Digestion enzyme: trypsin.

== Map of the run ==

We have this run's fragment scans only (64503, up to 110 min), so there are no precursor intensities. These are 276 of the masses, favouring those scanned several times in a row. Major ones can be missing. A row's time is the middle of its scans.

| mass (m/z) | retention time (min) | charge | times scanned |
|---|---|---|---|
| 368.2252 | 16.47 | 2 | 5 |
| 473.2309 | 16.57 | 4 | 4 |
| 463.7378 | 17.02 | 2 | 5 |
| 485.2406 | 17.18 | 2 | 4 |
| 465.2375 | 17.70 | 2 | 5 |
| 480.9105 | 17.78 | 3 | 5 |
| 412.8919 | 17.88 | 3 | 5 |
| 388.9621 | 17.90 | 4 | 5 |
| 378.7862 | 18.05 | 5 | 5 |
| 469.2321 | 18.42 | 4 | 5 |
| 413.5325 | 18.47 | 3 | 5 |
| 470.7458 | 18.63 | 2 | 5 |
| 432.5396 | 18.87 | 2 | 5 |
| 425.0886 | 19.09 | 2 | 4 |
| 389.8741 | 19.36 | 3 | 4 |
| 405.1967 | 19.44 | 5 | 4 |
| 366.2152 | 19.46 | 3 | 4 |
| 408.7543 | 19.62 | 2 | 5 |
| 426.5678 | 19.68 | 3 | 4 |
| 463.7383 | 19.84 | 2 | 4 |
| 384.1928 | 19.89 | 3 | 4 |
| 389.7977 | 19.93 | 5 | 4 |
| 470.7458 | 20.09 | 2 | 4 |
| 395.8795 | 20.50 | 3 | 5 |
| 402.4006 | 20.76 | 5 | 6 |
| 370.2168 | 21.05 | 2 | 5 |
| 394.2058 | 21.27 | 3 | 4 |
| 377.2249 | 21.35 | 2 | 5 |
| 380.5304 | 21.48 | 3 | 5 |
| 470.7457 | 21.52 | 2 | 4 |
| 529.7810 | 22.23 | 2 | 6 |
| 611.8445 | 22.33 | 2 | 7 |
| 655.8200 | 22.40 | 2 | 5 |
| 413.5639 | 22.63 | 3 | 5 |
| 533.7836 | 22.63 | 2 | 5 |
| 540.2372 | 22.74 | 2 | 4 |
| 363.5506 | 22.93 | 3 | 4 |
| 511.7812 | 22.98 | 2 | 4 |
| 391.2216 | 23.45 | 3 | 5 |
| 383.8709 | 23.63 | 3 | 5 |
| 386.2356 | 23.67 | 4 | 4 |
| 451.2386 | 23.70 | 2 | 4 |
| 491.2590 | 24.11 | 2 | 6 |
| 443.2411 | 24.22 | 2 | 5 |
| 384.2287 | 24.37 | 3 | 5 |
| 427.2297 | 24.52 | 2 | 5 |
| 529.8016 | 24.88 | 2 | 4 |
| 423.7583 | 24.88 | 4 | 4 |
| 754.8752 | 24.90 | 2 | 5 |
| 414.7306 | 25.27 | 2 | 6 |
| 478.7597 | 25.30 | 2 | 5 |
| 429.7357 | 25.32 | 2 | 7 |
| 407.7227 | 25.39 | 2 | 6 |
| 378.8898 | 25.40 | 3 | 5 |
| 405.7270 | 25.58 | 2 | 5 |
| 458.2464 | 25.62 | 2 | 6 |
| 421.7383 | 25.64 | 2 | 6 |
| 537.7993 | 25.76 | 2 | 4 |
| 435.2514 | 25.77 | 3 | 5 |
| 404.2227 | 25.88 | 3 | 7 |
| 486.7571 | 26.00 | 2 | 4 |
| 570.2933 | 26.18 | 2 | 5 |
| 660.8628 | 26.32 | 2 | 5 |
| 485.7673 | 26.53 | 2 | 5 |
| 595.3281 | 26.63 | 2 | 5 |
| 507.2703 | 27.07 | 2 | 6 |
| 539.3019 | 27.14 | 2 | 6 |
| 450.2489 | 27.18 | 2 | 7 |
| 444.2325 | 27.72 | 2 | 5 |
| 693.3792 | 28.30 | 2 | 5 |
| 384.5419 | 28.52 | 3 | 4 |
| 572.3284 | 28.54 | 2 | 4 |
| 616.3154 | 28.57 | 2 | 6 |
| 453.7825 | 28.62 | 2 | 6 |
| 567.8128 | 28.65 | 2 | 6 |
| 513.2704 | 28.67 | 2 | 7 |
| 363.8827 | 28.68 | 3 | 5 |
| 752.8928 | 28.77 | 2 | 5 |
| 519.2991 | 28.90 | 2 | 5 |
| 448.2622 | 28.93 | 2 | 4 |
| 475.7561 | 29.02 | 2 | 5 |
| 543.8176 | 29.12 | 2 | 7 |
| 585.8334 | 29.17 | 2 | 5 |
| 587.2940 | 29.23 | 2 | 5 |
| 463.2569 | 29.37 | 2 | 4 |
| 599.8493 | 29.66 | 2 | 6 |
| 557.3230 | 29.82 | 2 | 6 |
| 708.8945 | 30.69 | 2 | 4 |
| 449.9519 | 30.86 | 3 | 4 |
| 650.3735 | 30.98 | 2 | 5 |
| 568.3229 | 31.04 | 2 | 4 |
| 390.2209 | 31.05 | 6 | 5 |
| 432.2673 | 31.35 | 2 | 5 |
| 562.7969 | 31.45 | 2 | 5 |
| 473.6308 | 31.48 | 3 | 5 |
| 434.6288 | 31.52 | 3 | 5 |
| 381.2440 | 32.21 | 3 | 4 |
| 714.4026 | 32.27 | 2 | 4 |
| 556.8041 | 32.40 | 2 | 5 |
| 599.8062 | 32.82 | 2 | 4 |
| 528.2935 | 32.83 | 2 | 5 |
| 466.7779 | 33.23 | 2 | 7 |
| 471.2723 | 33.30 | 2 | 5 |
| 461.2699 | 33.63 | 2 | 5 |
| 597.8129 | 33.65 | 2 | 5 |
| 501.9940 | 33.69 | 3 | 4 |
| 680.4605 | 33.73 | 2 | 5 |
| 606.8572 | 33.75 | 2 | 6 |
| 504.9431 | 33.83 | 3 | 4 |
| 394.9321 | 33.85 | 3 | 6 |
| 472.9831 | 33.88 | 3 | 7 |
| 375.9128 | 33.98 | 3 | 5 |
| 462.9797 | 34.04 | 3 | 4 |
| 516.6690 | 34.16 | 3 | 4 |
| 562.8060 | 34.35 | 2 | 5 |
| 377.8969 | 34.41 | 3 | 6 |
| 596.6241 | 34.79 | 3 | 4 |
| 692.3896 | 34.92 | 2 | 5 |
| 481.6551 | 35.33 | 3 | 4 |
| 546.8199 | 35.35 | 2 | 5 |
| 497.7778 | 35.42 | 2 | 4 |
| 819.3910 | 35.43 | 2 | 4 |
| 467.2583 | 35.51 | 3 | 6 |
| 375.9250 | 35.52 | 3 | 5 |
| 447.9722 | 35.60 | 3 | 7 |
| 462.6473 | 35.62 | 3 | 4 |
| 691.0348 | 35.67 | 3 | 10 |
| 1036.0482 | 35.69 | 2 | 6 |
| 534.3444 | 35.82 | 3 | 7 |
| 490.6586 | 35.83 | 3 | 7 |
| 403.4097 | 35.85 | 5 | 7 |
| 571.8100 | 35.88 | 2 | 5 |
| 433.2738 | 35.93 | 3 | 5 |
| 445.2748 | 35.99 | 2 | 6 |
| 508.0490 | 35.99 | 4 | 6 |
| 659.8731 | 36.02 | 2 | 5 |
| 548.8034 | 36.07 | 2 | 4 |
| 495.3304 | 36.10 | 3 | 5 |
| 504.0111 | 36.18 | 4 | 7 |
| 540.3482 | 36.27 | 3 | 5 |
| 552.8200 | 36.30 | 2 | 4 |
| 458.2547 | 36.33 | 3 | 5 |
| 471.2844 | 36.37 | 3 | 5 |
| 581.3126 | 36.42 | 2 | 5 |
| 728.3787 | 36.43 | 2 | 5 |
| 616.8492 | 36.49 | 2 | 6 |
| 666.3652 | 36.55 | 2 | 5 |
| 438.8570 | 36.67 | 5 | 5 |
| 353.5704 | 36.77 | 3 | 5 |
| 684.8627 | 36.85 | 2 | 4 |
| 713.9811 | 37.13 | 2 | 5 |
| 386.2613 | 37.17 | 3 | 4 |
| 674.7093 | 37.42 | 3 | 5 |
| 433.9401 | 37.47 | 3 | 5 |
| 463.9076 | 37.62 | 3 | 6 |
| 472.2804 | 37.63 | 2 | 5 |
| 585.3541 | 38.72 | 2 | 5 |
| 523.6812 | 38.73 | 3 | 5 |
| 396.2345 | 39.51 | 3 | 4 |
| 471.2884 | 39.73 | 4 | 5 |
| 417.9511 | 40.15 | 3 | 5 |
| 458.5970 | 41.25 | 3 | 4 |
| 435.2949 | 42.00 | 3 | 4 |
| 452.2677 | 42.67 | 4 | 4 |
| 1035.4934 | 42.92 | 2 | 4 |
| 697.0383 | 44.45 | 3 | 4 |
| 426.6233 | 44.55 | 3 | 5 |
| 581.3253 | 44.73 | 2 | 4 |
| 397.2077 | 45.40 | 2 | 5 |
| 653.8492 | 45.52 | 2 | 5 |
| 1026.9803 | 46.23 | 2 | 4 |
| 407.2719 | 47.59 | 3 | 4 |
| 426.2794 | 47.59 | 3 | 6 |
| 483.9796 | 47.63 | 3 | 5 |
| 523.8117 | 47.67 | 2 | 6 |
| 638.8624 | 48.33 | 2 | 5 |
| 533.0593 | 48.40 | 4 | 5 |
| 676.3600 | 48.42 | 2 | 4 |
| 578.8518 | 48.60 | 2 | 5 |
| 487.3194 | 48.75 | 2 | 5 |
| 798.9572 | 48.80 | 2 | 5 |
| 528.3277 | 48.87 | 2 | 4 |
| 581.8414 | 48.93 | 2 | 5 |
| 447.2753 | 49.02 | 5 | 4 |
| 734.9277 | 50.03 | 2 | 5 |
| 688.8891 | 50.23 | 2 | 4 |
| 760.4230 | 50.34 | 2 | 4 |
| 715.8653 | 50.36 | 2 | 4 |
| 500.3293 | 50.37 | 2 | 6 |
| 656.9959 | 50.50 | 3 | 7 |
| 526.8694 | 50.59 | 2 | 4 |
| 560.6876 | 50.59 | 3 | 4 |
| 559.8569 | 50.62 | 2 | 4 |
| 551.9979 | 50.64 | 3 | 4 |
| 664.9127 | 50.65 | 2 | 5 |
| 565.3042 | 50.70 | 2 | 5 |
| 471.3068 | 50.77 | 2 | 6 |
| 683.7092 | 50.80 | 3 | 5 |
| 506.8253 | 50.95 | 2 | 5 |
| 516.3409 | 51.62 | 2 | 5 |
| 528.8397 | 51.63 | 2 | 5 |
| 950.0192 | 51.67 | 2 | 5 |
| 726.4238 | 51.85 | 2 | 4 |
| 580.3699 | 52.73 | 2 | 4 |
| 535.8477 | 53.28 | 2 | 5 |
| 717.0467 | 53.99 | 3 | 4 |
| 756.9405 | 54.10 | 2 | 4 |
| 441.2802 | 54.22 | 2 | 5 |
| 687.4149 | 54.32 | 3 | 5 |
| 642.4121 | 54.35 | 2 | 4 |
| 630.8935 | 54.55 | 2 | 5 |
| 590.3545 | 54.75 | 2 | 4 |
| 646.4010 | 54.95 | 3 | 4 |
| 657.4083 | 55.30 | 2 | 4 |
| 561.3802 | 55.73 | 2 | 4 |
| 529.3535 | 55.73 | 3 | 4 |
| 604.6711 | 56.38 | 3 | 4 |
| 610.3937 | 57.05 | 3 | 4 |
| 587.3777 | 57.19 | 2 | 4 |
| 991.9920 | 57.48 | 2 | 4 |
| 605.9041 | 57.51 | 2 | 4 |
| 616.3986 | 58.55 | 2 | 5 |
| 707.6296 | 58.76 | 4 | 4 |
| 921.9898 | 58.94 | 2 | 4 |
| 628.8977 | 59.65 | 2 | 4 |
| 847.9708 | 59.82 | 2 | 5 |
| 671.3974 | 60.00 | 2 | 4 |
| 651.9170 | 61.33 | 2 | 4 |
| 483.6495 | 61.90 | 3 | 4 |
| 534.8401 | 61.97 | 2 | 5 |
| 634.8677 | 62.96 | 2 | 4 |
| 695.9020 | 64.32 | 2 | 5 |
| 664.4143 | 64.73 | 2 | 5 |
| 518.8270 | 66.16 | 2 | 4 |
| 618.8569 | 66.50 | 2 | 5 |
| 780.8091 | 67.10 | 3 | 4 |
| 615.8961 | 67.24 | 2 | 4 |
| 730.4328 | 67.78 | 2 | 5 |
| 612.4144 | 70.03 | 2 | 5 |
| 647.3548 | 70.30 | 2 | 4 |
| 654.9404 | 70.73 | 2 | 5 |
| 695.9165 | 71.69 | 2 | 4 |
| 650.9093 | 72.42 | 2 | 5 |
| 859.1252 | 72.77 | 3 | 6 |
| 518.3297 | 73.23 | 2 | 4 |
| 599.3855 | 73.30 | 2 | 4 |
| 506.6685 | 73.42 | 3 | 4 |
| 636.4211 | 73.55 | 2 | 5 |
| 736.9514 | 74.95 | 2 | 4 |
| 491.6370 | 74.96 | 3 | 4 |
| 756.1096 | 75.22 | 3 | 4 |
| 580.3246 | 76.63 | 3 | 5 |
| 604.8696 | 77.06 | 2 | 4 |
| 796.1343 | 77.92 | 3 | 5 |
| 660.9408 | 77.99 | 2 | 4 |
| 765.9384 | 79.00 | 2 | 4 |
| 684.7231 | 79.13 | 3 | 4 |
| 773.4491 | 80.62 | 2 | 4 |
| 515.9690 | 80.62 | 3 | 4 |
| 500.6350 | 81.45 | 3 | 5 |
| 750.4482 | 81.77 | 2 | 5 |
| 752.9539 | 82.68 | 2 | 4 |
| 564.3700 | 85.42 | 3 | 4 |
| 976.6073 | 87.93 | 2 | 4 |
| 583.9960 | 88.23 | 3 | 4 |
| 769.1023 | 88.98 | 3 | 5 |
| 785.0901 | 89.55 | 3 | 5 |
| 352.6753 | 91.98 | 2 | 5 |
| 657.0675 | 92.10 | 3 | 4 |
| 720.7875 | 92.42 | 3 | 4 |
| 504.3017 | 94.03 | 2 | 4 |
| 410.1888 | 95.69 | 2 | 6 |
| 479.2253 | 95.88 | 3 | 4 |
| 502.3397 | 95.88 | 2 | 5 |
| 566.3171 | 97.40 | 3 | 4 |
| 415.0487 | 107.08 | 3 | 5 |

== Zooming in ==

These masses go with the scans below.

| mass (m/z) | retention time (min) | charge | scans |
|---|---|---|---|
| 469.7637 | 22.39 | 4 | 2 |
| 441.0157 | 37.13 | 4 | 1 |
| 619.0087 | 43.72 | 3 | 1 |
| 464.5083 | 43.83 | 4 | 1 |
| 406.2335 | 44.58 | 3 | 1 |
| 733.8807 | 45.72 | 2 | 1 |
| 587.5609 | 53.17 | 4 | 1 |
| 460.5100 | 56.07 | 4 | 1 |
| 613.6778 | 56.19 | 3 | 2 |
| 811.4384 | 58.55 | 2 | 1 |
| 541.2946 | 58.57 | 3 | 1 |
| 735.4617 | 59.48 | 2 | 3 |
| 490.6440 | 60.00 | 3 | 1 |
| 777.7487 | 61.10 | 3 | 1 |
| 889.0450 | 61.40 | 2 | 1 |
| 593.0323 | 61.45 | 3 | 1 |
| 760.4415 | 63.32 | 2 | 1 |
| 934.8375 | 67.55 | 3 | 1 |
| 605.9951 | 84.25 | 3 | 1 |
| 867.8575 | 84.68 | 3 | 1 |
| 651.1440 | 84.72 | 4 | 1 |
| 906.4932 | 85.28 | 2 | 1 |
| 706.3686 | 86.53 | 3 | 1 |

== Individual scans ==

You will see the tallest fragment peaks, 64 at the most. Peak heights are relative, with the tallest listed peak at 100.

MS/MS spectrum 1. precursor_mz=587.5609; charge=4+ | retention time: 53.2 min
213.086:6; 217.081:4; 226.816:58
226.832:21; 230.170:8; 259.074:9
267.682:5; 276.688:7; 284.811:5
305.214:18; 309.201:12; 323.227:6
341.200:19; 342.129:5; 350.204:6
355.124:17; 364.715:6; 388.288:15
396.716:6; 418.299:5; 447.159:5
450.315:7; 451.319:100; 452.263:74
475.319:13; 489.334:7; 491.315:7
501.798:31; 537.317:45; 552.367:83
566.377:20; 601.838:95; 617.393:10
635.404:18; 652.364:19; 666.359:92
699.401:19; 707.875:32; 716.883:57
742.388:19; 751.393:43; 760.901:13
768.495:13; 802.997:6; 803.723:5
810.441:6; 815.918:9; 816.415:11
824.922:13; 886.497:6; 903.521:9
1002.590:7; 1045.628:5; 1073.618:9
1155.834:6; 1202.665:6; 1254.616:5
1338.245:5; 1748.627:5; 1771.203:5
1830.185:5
What each peak is: 451.32 y1 +K(tmtpro), 552.37 y2 +T, 276.69 y2++, 699.40 y3 +M(ox), 350.20 y3++, 418.30 b1 +(tmtpro)-I, 903.52 b5, 452.26 b5++, 1002.59 b6 +V, 501.80 b6++, 1073.62 b7 +A, 537.32 b7++, 1202.67 b8 +E, 601.84 b8++, 666.36 b9++ +E, 716.88 b10++ +T, 824.92 b12++ +SE, 267.68 y2-H2O++, 635.40 y3-CH4SO, 341.20 y3-H2O++, 810.44 y4-H2O, 886.50 b5-NH3, 707.88 b10-H2O++, 751.39 b11-H2O++, 815.92 b12-H2O++, 1045.63 a7, 217.08 SE internal, 305.21 tag ion, 816.42 b12-H2O++ iso1
Sequences that fit:
1. (tmtpro)-IRDVDVAEETSEM(ox)TK(tmtpro)	0.99

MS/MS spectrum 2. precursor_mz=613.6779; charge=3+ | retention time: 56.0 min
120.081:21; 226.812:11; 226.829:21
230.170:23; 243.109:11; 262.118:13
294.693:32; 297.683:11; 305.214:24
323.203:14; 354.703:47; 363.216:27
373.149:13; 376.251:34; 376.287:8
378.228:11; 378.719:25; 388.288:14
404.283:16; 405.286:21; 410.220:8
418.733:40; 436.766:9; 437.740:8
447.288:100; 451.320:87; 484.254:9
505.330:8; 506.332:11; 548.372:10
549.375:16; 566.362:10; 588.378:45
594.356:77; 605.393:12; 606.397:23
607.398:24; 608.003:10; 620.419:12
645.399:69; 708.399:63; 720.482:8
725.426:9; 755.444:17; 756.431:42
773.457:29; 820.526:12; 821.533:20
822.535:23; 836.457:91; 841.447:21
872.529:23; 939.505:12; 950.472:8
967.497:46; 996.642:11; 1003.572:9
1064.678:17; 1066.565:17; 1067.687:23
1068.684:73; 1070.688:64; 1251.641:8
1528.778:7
What each peak is: 451.32 y1 +K(tmtpro), 588.38 y2 +H, 294.69 y2++, 645.40 y3 +G, 323.20 y3++, 773.46 y4 +Q, 872.53 y5 +V, 436.77 y5++, 1003.57 y6 +M, 376.25 b1 +(tmtpro)-A, 447.29 b2 +A, 594.36 b3 +F, 708.40 b4 +N, 836.46 b5 +Q, 967.50 b6 +M, 1066.57 b7 +V, 1251.64 b9 +QG, 755.44 y4-H2O, 756.43 y4-NH3, 378.72 y4-NH3++, 950.47 b6-NH3, 566.36 a3, 939.51 a6, 608.00 p-NH3+++, 243.11 NQ internal, 262.12 FN internal, 120.08 imm F, 305.21 tag ion
Sequences that fit:
1. (tmtpro)-AAFNQMVQGHK(tmtpro)	0.99

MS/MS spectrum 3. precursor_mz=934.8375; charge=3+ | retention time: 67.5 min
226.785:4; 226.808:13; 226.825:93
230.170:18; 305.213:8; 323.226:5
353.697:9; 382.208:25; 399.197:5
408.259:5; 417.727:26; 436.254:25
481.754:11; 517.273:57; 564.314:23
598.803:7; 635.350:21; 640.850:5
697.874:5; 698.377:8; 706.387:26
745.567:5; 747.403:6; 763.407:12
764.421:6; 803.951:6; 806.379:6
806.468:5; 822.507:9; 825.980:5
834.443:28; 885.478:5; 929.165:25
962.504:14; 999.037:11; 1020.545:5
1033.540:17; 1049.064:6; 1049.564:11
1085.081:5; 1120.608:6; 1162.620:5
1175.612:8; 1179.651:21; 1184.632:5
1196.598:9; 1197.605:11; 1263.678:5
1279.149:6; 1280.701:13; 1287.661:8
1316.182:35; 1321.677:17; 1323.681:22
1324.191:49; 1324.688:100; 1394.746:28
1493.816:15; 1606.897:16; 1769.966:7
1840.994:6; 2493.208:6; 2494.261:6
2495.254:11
What each peak is: 822.51 y5, 1179.65 y8 +GWN, 1280.70 y9 +T, 640.85 y9++, 1394.75 y10 +N, 697.87 y10++, 1493.82 y11 +V, 747.40 y11++, 1606.90 y12 +L, 803.95 y12++, 1769.97 y13 +Y, 885.48 y13++, 1840.99 y14 +A, 1020.55 y16++ +AQ, 1049.06 y17++ +G, 436.25 b1 +(tmtpro)-M, 564.31 b2 +Q, 635.35 b3 +A, 706.39 b4 +A, 763.41 b5 +G, 834.44 b6 +A, 962.50 b7 +Q, 1033.54 b8 +A, 1196.60 b9 +Y, 1162.62 y8-NH3, 1263.68 y9-NH3, 1175.61 y20-NH3++, 408.26 a1, 929.17 p-NH3+++, 305.21 tag ion, 1049.56 y17++ iso1, 1197.61 b9 iso1
Sequences that fit:
1. (tmtpro)-MQAAGAQAYLVNTGWNGTGK(tmtpro)R	0.99

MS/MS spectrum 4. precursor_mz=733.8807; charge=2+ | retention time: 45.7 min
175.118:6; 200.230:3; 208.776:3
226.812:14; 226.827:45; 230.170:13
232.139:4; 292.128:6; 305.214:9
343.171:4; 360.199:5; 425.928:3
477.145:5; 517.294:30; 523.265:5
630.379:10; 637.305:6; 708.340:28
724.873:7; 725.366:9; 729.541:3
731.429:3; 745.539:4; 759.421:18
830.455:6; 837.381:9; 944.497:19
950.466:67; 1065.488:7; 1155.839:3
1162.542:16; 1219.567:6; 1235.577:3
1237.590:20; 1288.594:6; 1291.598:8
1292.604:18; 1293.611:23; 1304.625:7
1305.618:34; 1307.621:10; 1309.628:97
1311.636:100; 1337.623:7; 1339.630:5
What each peak is: 175.12 y1 +R, 232.14 y2 +G, 360.20 y3 +Q, 523.27 y4 +Y, 637.31 y5 +N, 708.34 y6 +A, 837.38 y7 +E, 950.47 y8 +I, 1065.49 y9 +D, 517.29 b2 +(tmtpro)-PD, 630.38 b3 +I, 759.42 b4 +E, 830.46 b5 +A, 944.50 b6 +N, 343.17 y3-NH3, 724.87 p-H2O++, 725.37 p-NH3++, 305.21 tag ion
Sequences that fit:
1. (tmtpro)-PDIEANYQGR	0.99

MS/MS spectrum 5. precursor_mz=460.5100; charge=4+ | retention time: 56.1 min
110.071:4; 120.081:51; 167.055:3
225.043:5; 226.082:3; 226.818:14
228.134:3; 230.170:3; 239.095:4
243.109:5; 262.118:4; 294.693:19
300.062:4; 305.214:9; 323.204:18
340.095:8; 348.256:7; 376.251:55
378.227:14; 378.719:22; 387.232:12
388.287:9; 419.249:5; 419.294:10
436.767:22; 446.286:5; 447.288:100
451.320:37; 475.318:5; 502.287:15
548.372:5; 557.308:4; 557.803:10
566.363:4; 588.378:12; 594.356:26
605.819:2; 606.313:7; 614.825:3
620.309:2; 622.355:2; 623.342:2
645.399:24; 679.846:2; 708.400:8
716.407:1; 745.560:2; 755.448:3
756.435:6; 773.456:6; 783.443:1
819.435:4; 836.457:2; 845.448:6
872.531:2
Same neutral mass as scan 2, in a different charge state and at about the same time. Recurring here: scan 2's y1, y2, y2++, y3, y3++, y4, y5 and y5++.
What each peak is: 451.32 y1 +K(tmtpro), 588.38 y2 +H, 294.69 y2++, 645.40 y3 +G, 323.20 y3++, 773.46 y4 +Q, 387.23 y4++, 872.53 y5 +V, 436.77 y5++, 502.29 y6++ +M, 623.34 y8++ +NQ, 376.25 b1 +(tmtpro)-A, 447.29 b2 +A, 594.36 b3 +F, 708.40 b4 +N, 836.46 b5 +Q, 755.45 y4-H2O, 756.44 y4-NH3, 378.72 y4-NH3++, 557.80 y7-NH3++, 614.83 y8-NH3++, 819.44 b5-NH3, 348.26 a1, 419.29 a2, 566.36 a3, 228.13 VQ internal, 243.11 NQ internal, 262.12 FN internal, 110.07 imm H, 120.08 imm F, 305.21 tag ion
Sequences that fit:
1. (tmtpro)-AAFNQMVQGHK(tmtpro)	0.99

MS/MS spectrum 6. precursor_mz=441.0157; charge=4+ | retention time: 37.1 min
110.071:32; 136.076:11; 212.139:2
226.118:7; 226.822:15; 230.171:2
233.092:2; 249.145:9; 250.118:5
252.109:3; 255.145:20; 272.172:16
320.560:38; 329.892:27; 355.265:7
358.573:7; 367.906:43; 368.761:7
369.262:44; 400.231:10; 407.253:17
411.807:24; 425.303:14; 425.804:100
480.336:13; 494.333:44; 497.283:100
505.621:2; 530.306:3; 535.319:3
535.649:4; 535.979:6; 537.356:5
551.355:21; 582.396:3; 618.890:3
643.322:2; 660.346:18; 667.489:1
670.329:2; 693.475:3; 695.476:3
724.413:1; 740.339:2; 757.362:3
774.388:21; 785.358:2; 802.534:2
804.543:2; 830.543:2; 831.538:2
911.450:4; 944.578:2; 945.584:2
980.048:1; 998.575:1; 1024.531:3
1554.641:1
What each peak is: 272.17 y2 +PR, 400.23 y3 +Q, 497.28 y4 +P, 249.15 y4++, 660.35 y5 +Y, 774.39 y6 +N, 911.45 y7 +H, 1024.53 y8 +L, 369.26 b1++ +(tmtpro)-K(tmtpro), 425.80 b2++ +L, 494.33 b3++ +H, 329.89 b3+++, 551.36 b4++ +N, 367.91 b4+++, 255.15 y2-NH3, 643.32 y5-NH3, 757.36 y6-NH3, 226.12 PQ internal, 252.11 HN internal, 110.07 imm H, 136.08 imm Y
Sequences that fit:
1. (tmtpro)-K(tmtpro)LHNYPQPR	0.99

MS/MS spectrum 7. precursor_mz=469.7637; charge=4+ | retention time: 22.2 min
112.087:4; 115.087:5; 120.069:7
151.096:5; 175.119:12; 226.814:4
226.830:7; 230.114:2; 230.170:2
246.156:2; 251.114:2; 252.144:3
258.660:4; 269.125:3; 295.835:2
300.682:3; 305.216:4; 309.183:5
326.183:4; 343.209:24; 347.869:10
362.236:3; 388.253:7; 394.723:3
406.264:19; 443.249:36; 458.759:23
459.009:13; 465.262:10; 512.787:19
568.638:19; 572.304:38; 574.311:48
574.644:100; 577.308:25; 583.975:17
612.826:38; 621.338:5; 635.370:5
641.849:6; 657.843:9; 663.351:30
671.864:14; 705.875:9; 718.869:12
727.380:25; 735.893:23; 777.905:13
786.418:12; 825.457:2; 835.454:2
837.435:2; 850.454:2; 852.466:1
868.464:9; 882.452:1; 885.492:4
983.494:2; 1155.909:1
What each peak is: 175.12 y1 +R, 246.16 y2 +A, 343.21 y3 +P, 300.68 y5++ +TR, 394.72 y7++ +ST, 885.49 y8 +P, 443.25 y8++, 295.84 y8+++, 347.87 y9+++ +R, 621.34 y11++ +AE, 671.86 y12++ +T, 735.89 y13++ +Q, 406.26 b1 +(tmtpro)-T, 635.37 b3 +QT, 835.45 b5 +AE, 326.18 y3-NH3, 868.46 y8-NH3, 512.79 y9-NH3++, 577.31 y10-NH3++, 612.83 y11-NH3++, 663.35 y12-NH3++, 727.38 y13-NH3++, 465.26 p-H2O++++, 230.11 QT internal, 112.09 imm R-NH3, 305.22 tag ion
Sequences that fit:
1. (tmtpro)-TQTAERPSTTRPAR	0.99

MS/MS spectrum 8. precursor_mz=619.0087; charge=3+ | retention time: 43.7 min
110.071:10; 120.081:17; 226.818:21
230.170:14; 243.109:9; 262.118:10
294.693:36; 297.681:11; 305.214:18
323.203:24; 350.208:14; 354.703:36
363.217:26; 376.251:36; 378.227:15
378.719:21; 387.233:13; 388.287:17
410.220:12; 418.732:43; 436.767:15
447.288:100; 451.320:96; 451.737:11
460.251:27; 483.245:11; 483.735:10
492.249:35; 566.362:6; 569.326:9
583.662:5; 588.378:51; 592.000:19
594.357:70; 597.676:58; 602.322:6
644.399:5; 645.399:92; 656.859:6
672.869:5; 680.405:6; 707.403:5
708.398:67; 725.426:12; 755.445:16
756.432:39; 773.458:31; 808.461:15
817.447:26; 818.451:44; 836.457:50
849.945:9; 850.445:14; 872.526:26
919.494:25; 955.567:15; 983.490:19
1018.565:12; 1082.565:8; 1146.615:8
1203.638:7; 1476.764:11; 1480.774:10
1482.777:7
Against scan 2, the neutral mass is about 15.99 Da heavier. Shared peaks include scan 2's y1, y2, y2++, y3, y3++, y4, y5 and y5++. Shifted by that mass: scan 2's b6 to 983.49, b7 to 1082.57.
What each peak is: 451.32 y1 +K(tmtpro), 588.38 y2 +H, 294.69 y2++, 645.40 y3 +G, 323.20 y3++, 773.46 y4 +Q, 387.23 y4++, 872.53 y5 +V, 436.77 y5++, 376.25 b1 +(tmtpro)-A, 447.29 b2 +A, 594.36 b3 +F, 708.40 b4 +N, 836.46 b5 +Q, 983.49 b6 +M(ox), 1082.57 b7 +V, 755.45 y4-H2O, 756.43 y4-NH3, 378.72 y4-NH3++, 955.57 y6-CH4SO, 818.45 b5-H2O, 919.49 b6-CH4SO, 1018.57 b7-CH4SO, 1146.62 b8-CH4SO, 1203.64 b9-CH4SO, 566.36 a3, 680.41 a4, 808.46 a5, 597.68 p-CH4SO+++, 243.11 NQ internal, 262.12 FN internal, 110.07 imm H, 120.08 imm F, 305.21 tag ion
Sequences that fit:
1. (tmtpro)-AAFNQM(ox)VQGHK(tmtpro)	0.99

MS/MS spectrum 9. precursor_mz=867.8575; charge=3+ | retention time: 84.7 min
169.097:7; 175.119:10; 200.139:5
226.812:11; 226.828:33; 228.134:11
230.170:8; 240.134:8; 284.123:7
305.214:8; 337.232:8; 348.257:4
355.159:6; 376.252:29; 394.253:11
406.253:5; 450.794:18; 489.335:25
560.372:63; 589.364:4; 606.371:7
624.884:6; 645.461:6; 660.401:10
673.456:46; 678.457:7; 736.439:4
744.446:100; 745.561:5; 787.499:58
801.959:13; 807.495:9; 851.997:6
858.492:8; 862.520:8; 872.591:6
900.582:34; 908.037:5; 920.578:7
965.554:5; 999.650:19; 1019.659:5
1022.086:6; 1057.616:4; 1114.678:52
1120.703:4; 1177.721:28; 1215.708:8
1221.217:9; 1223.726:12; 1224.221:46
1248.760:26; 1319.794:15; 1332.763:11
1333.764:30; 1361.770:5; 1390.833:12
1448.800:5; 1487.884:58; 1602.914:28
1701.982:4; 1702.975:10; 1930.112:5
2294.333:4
What each peak is: 175.12 y1 +R, 678.46 y3 +K(tmtpro)A, 807.50 y4 +E, 920.58 y5 +I, 1019.66 y6 +V, 1120.70 y7 +T, 1177.72 y8 +G, 589.36 y8++, 1248.76 y9 +A, 624.88 y9++, 1319.79 y10 +A, 660.40 y10++, 1390.83 y11 +A, 1487.88 y12 +P, 744.45 y12++, 1602.91 y13 +D, 801.96 y13++, 1701.98 y14 +V, 908.04 y15++ +L, 376.25 b1 +(tmtpro)-A, 489.34 b2 +L, 560.37 b3 +A, 673.46 b4 +I, 787.50 b5 +N, 900.58 b6 +L, 999.65 b7 +V, 1114.68 b8 +D, 348.26 a1, 645.46 a4, 872.59 a6, 169.10 PA internal, 200.14 IN-CO internal, 228.13 IN internal, 240.13 PAA internal, 284.12 DPA internal, 355.16 DPAA internal, 305.21 tag ion
Sequences that fit:
1. (tmtpro)-ALAINLVDPAAAGTVIEK(tmtpro)AR	0.99

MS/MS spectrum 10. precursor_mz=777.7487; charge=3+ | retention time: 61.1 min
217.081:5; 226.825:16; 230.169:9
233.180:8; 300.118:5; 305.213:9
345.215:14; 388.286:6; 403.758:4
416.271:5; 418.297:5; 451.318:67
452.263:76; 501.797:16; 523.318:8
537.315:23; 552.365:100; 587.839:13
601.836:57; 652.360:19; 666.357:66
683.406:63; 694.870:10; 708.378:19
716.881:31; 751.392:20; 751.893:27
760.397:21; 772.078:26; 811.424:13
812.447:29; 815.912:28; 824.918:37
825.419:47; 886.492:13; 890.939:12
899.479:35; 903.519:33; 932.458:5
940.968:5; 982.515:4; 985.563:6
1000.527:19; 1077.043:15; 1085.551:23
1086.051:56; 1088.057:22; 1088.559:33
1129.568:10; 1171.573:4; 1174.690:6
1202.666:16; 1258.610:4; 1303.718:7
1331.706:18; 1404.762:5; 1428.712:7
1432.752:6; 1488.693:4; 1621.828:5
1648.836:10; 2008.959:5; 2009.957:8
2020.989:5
Against scan 1, the neutral mass is about 15.99 Da lighter. Recurring here: that scan's b7++, b8, b8++, b9++, b10++, b12++, y1 and y2. Moved by the same mass: that scan's y3 to 683.41.
What each peak is: 451.32 y1 +K(tmtpro), 552.37 y2 +T, 683.41 y3 +M, 812.45 y4 +E, 899.48 y5 +S, 1000.53 y6 +T, 1129.57 y7 +E, 1258.61 y8 +E, 1428.71 y10 +VA, 418.30 b1 +(tmtpro)-I, 345.22 b3++ +RD, 903.52 b5 +VD, 452.26 b5++, 501.80 b6++ +V, 537.32 b7++ +A, 1202.67 b8 +E, 601.84 b8++, 1331.71 b9 +E, 666.36 b9++, 1432.75 b10 +T, 716.88 b10++, 760.40 b11++ +S, 1648.84 b12 +E, 824.92 b12++, 940.97 b14++ +MT, 982.52 y6-H2O, 886.49 b5-NH3, 985.56 b6-NH3, 751.39 b11-H2O++, 815.91 b12-H2O++, 1303.72 a9, 1404.76 a10, 772.08 p-NH3+++, 217.08 SE internal, 305.21 tag ion, 751.89 b11-H2O++ iso1, 825.42 b12++ iso1
Sequences that fit:
1. (tmtpro)-IRDVDVAEETSEMTK(tmtpro)	0.99

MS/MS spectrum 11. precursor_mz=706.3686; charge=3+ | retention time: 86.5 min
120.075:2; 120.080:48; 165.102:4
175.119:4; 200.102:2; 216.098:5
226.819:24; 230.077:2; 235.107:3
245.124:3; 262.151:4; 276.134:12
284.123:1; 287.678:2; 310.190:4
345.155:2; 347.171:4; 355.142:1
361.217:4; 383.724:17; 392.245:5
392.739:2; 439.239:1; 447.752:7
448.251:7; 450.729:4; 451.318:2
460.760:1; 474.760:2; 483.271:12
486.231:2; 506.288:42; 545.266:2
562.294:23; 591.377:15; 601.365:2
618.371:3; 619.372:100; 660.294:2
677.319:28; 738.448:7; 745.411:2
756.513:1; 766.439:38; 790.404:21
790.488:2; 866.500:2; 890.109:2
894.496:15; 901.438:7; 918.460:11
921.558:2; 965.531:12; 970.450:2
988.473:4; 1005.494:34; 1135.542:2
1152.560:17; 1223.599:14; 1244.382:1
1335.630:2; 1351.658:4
What each peak is: 175.12 y1 +R, 262.15 y2 +S, 361.22 y3 +V, 448.25 y4 +S, 562.29 y5 +N, 677.32 y6 +D, 790.40 y7 +I, 918.46 y8 +Q, 1005.49 y9 +S, 1152.56 y10 +F, 1223.60 y11 +A, 1351.66 y12 +Q, 392.25 b1 +(tmtpro)-S, 506.29 b2 +N, 619.37 b3 +L, 766.44 b4 +F, 894.50 b5 +Q, 965.53 b6 +A, 245.12 y2-NH3, 545.27 y5-NH3, 660.29 y6-NH3, 901.44 y8-NH3, 450.73 y8-H2O++, 988.47 y9-NH3, 1135.54 y10-NH3, 601.37 b3-H2O, 591.38 a3, 738.45 a4, 866.50 a5, 200.10 QA internal, 216.10 SQ internal, 230.08 DN internal, 235.11 FS internal, 276.13 FQ internal, 347.17 FQA internal, 120.08 imm F
Sequences that fit:
1. (tmtpro)-SNLFQAFSQIDNSVSR	0.99

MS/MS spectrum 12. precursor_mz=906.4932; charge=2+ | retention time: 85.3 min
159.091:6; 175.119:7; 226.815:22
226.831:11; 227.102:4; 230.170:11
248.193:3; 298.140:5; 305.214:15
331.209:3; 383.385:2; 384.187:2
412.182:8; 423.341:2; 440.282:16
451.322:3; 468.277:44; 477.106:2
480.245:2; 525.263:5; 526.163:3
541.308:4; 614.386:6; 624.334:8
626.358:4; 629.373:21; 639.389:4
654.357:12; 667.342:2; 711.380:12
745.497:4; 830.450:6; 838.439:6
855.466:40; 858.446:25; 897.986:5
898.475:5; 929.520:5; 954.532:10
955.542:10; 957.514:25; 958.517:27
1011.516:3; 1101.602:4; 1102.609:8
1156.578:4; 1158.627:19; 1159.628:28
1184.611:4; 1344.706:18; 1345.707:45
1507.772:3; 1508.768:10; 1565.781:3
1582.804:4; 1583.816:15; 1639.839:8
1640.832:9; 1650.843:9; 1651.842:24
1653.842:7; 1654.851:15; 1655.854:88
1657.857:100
What each peak is: 175.12 y1 +R, 331.21 y3 +VG, 629.37 y6 +ANL, 855.47 y8 +PE, 954.53 y9 +V, 1101.60 y10 +F, 1158.63 y11 +G, 1344.71 y12 +W, 468.28 b1 +(tmtpro)-Y, 654.36 b2 +W, 711.38 b3 +G, 858.45 b4 +F, 957.51 b5 +V, 541.31 y5-NH3, 838.44 y8-NH3, 440.28 a1, 626.36 a2, 830.45 a4, 929.52 a5, 897.99 p-NH3++, 298.14 PEA internal, 412.18 PEAN internal, 525.26 PEANL internal, 624.33 PEANLV internal, 159.09 imm W, 305.21 tag ion, 955.54 y9 iso1, 958.52 b5 iso1
Sequences that fit:
1. (tmtpro)-YWGFVPEANLVGR	0.99

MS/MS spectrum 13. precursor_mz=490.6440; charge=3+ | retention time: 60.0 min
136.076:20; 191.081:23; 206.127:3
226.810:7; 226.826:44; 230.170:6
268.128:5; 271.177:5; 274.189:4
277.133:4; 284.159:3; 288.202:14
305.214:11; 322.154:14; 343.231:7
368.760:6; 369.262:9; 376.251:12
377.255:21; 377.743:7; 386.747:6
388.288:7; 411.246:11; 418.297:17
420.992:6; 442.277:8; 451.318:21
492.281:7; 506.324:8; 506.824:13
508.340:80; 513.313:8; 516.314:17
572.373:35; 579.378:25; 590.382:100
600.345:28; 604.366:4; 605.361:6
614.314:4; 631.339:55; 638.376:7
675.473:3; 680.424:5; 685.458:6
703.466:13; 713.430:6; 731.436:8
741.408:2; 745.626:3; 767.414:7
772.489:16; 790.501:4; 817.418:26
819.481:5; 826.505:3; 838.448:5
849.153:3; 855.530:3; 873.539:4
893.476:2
What each peak is: 451.32 y1 +K(tmtpro), 508.34 y2 +G, 579.38 y3 +A, 680.42 y4 +T, 418.30 b1 +(tmtpro)-L, 590.38 b3 +AT, 703.47 b4 +I, 790.50 b5 +S, 572.37 b3-H2O, 685.46 b4-H2O, 772.49 b5-H2O, 873.54 b6-H2O, 675.47 a4, 305.21 tag ion
Sequences that fit:
1. (tmtpro)-LATISTAGK(tmtpro)	0.99
Probably co-isolated: (tmtpro)-K(tmtpro)FQLAENIHVR/4 at m/z 491.55, with 274.19 y2, 411.25 y3, 638.38 y5, 767.41 y6, 838.45 y7

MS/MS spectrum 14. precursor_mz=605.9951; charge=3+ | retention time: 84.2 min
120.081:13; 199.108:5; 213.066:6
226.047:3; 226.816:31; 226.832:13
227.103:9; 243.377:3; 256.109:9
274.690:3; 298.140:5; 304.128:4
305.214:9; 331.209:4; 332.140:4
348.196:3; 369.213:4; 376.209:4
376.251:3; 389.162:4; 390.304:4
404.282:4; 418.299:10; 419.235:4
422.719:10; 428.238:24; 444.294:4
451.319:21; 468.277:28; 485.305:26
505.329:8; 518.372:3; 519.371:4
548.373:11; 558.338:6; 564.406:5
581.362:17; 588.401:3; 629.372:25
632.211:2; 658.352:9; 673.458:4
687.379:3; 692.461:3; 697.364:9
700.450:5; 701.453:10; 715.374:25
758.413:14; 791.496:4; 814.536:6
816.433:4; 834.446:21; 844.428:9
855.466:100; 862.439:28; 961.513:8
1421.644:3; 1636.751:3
Against scan 12, the neutral mass is about 3.99 Da heavier. Shared peaks include scan 12's b1, y3, y6 and y8. Moved by the same mass: scan 12's b2 to 658.35, b3 to 715.37, b4 to 862.44, b5 to 961.51.
What each peak is: 331.21 y3 +VGR, 444.29 y4 +L, 558.34 y5 +N, 629.37 y6 +A, 758.41 y7 +E, 855.47 y8 +P, 428.24 y8++, 468.28 b1 +(tmtpro)-Y, 658.35 b2 +W(kyn), 715.37 b3 +G, 862.44 b4 +F, 961.51 b5 +V, 419.24 y8-H2O++, 697.36 b3-H2O, 844.43 b4-H2O, 687.38 a3, 834.45 a4, 199.11 PE-CO internal, 227.10 PE internal, 298.14 PEA internal, 120.08 imm F, 305.21 tag ion
Sequences that fit:
1. (tmtpro)-YW(kyn)GFVPEANLVGR	0.90

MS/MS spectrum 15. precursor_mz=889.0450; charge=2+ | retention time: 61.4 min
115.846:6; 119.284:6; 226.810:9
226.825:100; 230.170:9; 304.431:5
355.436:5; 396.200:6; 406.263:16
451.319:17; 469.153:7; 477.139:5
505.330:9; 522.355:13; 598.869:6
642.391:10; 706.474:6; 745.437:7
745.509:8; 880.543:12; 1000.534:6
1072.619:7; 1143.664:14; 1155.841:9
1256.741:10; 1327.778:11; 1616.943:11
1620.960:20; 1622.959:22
What each peak is: 451.32 y1 +K(tmtpro), 522.36 y2 +A, 706.47 y4 +AL, 406.26 b1 +(tmtpro)-T, 505.33 b2 +V, 642.39 b3 +H, 880.54 p-NH3++
Sequences that fit:
1. (tmtpro)-TVHSLTQALAK(tmtpro)	0.99

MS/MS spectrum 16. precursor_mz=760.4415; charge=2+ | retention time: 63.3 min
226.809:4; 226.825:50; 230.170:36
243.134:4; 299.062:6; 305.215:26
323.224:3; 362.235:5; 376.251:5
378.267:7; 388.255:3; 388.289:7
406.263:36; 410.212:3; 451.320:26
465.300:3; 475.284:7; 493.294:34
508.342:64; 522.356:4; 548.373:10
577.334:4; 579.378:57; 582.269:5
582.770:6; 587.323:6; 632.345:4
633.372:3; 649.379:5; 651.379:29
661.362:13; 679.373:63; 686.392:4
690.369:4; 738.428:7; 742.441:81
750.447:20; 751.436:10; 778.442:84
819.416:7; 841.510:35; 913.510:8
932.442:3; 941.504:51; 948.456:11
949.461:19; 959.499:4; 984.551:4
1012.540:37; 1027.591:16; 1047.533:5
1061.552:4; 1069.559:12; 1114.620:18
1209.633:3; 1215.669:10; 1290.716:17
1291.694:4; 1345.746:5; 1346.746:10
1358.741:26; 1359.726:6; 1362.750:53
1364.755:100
What each peak is: 451.32 y1 +K(tmtpro), 508.34 y2 +G, 579.38 y3 +A, 742.44 y4 +Y, 841.51 y5 +V, 1027.59 y6 +W, 1114.62 y7 +S, 406.26 b1 +(tmtpro)-T, 493.29 b2 +S, 679.37 b3 +W, 778.44 b4 +V, 941.50 b5 +Y, 1012.54 b6 +A, 1069.56 b7 +G, 475.28 b2-H2O, 661.36 b3-H2O, 378.27 a1, 465.30 a2, 651.38 a3, 750.45 a4, 913.51 a5, 984.55 a6, 751.44 p-H2O++, 305.22 tag ion
Sequences that fit:
1. (tmtpro)-TSWVYAGK(tmtpro)	0.99

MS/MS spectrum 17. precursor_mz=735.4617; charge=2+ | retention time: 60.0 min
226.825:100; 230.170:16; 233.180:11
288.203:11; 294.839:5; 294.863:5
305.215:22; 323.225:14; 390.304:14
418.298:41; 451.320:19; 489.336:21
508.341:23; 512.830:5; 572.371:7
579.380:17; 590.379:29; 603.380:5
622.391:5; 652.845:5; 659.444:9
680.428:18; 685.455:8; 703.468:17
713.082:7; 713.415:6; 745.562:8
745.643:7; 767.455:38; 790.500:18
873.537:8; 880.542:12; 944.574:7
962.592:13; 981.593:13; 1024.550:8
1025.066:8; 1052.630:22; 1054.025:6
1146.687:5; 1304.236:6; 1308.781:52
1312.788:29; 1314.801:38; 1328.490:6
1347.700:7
Same neutral mass as scan 13, in a different charge state and at about the same time. The peaks in common include scan 13's b1, b3, b4, b5, y1, y2, y3 and y4.
What each peak is: 451.32 y1 +K(tmtpro), 508.34 y2 +G, 579.38 y3 +A, 680.43 y4 +T, 767.46 y5 +S, 880.54 y6 +I, 981.59 y7 +T, 1052.63 y8 +A, 418.30 b1 +(tmtpro)-L, 489.34 b2 +A, 590.38 b3 +T, 703.47 b4 +I, 790.50 b5 +S, 962.59 b7 +TA, 572.37 b3-H2O, 685.46 b4-H2O, 873.54 b6-H2O, 944.57 b7-H2O, 390.30 a1, 305.22 tag ion
Sequences that fit:
1. (tmtpro)-LATISTAGK(tmtpro)	0.99

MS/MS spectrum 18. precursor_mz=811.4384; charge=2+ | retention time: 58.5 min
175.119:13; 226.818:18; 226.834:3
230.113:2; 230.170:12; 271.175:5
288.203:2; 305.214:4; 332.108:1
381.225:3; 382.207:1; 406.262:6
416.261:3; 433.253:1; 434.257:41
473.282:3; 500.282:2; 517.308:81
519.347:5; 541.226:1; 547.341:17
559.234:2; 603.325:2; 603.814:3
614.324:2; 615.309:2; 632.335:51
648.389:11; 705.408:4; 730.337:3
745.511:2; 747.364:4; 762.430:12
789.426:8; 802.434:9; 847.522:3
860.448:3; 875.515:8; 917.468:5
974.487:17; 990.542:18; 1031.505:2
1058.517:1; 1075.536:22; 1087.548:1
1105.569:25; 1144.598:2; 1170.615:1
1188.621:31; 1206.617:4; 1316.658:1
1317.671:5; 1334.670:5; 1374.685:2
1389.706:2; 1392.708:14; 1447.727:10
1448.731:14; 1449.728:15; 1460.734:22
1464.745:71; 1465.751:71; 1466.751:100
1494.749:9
What each peak is: 175.12 y1 +R, 288.20 y2 +L, 416.26 y3 +Q, 517.31 y4 +T, 632.34 y5 +D, 747.36 y6 +D, 860.45 y7 +L, 917.47 y8 +G, 974.49 y9 +G, 1075.54 y10 +T, 1188.62 y11 +I, 434.26 b1 +(tmtpro)-E, 547.34 b2 +I, 648.39 b3 +T, 705.41 b4 +G, 762.43 b5 +G, 875.52 b6 +L, 990.54 b7 +D, 1105.57 b8 +D, 1206.62 b9 +T, 1334.67 b10 +Q, 271.18 y2-NH3, 500.28 y4-NH3, 614.32 y5-H2O, 615.31 y5-NH3, 730.34 y6-NH3, 1058.52 y10-NH3, 1170.62 y11-H2O, 1316.66 b10-H2O, 406.26 a1, 519.35 a2, 847.52 a6, 802.43 p-H2O++, 230.11 TQ internal, 332.11 DDT internal, 305.21 tag ion
Sequences that fit:
1. (tmtpro)-EITGGLDDTQLR	0.99

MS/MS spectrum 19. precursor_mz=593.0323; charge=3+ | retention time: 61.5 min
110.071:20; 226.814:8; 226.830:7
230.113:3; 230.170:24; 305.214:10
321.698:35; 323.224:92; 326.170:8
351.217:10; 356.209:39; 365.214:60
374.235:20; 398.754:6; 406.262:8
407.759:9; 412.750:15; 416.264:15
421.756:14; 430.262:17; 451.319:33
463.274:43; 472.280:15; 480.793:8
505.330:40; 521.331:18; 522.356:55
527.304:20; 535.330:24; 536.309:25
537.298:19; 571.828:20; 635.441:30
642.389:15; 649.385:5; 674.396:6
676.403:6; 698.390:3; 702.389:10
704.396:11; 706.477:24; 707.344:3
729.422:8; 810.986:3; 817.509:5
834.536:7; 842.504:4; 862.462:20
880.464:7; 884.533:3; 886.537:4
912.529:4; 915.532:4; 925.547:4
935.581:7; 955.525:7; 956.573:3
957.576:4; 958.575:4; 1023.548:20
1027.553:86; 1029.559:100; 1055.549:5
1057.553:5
Same neutral mass as scan 15, at another charge and at about the same time. The peaks in common include scan 15's b1, b2, b3, y1, y2 and y4.
What each peak is: 451.32 y1 +K(tmtpro), 522.36 y2 +A, 635.44 y3 +L, 706.48 y4 +A, 834.54 y5 +Q, 935.58 y6 +T, 406.26 b1 +(tmtpro)-T, 505.33 b2 +V, 642.39 b3 +H, 321.70 b3++, 729.42 b4 +S, 365.21 b4++, 842.50 b5 +L, 421.76 b5++, 472.28 b6++ +T, 536.31 b7++ +Q, 571.83 b8++ +A, 817.51 y5-NH3, 356.21 b4-H2O++, 412.75 b5-H2O++, 925.55 b6-H2O, 463.27 b6-H2O++, 527.30 b7-H2O++, 230.11 TQ internal, 110.07 imm H, 305.21 tag ion
Sequences that fit:
1. (tmtpro)-TVHSLTQALAK(tmtpro)	0.99

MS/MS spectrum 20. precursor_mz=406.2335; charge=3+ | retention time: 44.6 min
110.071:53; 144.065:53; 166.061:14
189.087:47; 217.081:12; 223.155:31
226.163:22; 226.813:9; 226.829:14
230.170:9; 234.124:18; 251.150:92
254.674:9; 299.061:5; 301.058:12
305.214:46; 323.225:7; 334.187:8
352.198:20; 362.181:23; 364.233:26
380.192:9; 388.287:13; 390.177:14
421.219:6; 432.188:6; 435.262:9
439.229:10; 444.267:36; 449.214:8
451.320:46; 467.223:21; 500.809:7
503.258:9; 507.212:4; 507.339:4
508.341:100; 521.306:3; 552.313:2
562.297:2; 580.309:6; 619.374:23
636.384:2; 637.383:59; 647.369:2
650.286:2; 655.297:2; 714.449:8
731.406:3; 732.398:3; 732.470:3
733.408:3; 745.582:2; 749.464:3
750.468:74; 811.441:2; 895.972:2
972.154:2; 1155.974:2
What each peak is: 451.32 y1 +K(tmtpro), 226.16 y1++, 508.34 y2 +G, 254.67 y2++, 637.38 y3 +E, 750.47 y4 +L, 444.27 y5++ +H, 500.81 y6++ +L, 217.08 b2 +DT, 467.22 b4 +LH, 580.31 b5 +L, 619.37 y3-H2O, 435.26 y5-H2O++, 449.21 b4-H2O, 562.30 b5-H2O, 189.09 a2, 439.23 a4, 552.31 a5, 223.16 LH-CO internal, 251.15 LH internal, 334.19 TLH-H2O internal, 352.20 TLH internal, 362.18 HLE-H2O internal, 364.23 LHL internal, 380.19 HLE internal, 110.07 imm H, 305.21 tag ion
Sequences that fit:
1. DTLHLEGK(tmtpro)	0.99

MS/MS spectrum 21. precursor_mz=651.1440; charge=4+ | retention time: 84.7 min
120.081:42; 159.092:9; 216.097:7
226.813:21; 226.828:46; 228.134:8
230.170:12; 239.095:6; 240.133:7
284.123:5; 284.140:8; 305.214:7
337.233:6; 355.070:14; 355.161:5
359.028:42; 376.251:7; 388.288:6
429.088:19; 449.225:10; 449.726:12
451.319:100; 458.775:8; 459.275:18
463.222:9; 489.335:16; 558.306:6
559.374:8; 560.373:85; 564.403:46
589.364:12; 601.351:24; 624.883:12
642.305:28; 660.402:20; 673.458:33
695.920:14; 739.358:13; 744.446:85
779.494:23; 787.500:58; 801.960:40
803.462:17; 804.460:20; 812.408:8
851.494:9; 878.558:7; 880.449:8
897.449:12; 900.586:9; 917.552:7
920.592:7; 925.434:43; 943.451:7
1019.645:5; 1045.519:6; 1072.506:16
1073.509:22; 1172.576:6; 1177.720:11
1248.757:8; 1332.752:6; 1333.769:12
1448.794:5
The same neutral mass as scan 9, at another charge and at about the same time. Shared peaks include scan 9's y6, y8, y8++, y9, y9++, y10++, y12++ and y13++.
What each peak is: 920.59 y5, 1019.65 y6 +V, 1177.72 y8 +GT, 589.36 y8++, 1248.76 y9 +A, 624.88 y9++, 660.40 y10++ +A, 695.92 y11++ +A, 744.45 y12++ +P, 801.96 y13++ +D, 851.49 y14++ +V, 376.25 b1 +(tmtpro)-A, 489.34 b2 +L, 560.37 b3 +A, 673.46 b4 +I, 787.50 b5 +N, 900.59 b6 +L, 240.13 PAA internal, 284.12 DPA internal, 355.16 DPAA internal, 305.21 tag ion
Sequences that fit:
1. (tmtpro)-ALAINLVDPAAAGTVIEK(tmtpro)AR	0.99

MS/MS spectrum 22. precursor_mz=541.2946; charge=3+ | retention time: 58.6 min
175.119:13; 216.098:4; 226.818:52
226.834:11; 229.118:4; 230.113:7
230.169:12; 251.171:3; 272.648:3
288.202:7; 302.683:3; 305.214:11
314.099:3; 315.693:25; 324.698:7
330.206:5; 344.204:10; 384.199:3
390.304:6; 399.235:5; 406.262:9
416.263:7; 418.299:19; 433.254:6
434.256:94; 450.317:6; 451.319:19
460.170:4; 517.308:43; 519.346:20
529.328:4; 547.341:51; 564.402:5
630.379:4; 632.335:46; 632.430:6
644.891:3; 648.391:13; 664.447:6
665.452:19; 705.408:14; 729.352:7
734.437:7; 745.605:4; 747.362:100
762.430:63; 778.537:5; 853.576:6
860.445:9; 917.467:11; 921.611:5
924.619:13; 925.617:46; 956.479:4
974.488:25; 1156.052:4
Same neutral mass as scan 18, in a different charge state and at about the same time. Recurring here: scan 18's y2, y3, y4, y5, y6, y7, y8 and y9.
What each peak is: 175.12 y1 +R, 288.20 y2 +L, 416.26 y3 +Q, 517.31 y4 +T, 632.34 y5 +D, 747.36 y6 +D, 860.45 y7 +L, 917.47 y8 +G, 974.49 y9 +G, 434.26 b1 +(tmtpro)-E, 547.34 b2 +I, 648.39 b3 +T, 705.41 b4 +G, 762.43 b5 +G, 399.24 y3-NH3, 729.35 y6-H2O, 956.48 y9-H2O, 529.33 b2-H2O, 630.38 b3-H2O, 406.26 a1, 519.35 a2, 734.44 a5, 216.10 TGG internal, 229.12 LD internal, 230.11 TQ internal, 460.17 DDTQ internal, 305.21 tag ion
Sequences that fit:
1. (tmtpro)-EITGGLDDTQLR	0.99

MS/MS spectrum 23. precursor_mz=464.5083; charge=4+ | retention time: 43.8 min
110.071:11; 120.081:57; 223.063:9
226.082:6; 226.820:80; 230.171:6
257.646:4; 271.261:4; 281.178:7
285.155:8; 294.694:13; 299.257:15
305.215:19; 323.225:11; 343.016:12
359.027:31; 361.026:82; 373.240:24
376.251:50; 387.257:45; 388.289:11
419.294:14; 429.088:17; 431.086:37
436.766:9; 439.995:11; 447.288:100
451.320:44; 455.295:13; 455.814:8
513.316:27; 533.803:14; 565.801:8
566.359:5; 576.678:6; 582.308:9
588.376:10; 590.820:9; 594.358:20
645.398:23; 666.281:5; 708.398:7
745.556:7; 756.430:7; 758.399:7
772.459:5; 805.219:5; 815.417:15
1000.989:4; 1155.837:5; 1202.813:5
Same neutral mass as scan 8, in a different charge state and at about the same time. Shared peaks include that scan's b2, b3, b4, y1, y2, y2++, y3 and y5++.
What each peak is: 451.32 y1 +K(tmtpro), 588.38 y2 +H, 294.69 y2++, 645.40 y3 +G, 436.77 y5++ +VQ, 376.25 b1 +(tmtpro)-A, 447.29 b2 +A, 594.36 b3 +F, 708.40 b4 +N, 756.43 y4-NH3, 565.80 y7-NH3++, 419.29 a2, 566.36 a3, 285.16 VQG internal, 110.07 imm H, 120.08 imm F, 305.22 tag ion
Sequences that fit:
1. (tmtpro)-AAFNQM(ox)VQGHK(tmtpro)	0.99

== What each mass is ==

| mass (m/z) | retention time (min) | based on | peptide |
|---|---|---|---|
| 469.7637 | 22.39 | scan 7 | (tmtpro)-TQTAERPSTTRPAR |
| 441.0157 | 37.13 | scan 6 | (tmtpro)-K(tmtpro)LHNYPQPR |
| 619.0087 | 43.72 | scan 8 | (tmtpro)-AAFNQM(ox)VQGHK(tmtpro) |
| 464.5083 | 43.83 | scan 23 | (tmtpro)-AAFNQM(ox)VQGHK(tmtpro) |
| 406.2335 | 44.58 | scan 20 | DTLHLEGK(tmtpro) |
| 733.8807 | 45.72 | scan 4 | (tmtpro)-PDIEANYQGR |
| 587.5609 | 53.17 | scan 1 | (tmtpro)-IRDVDVAEETSEM(ox)TK(tmtpro) |
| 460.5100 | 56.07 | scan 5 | (tmtpro)-AAFNQMVQGHK(tmtpro) |
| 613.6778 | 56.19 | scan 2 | (tmtpro)-AAFNQMVQGHK(tmtpro) |
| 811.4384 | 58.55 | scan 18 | (tmtpro)-EITGGLDDTQLR |
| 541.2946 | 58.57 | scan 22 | (tmtpro)-EITGGLDDTQLR |
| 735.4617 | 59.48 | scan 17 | (tmtpro)-LATISTAGK(tmtpro) |
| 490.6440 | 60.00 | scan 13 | (tmtpro)-LATISTAGK(tmtpro) |
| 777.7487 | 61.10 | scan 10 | (tmtpro)-IRDVDVAEETSEMTK(tmtpro) |
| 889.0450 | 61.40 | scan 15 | (tmtpro)-TVHSLTQALAK(tmtpro) |
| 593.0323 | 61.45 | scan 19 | (tmtpro)-TVHSLTQALAK(tmtpro) |
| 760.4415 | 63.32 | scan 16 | (tmtpro)-TSWVYAGK(tmtpro) |
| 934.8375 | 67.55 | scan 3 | (tmtpro)-MQAAGAQAYLVNTGWNGTGK(tmtpro)R |
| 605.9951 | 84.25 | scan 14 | (tmtpro)-YW(kyn)GFVPEANLVGR |
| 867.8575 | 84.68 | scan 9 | (tmtpro)-ALAINLVDPAAAGTVIEK(tmtpro)AR |
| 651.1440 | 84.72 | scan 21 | (tmtpro)-ALAINLVDPAAAGTVIEK(tmtpro)AR |
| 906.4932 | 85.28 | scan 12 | (tmtpro)-YWGFVPEANLVGR |
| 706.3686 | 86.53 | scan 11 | (tmtpro)-SNLFQAFSQIDNSVSR |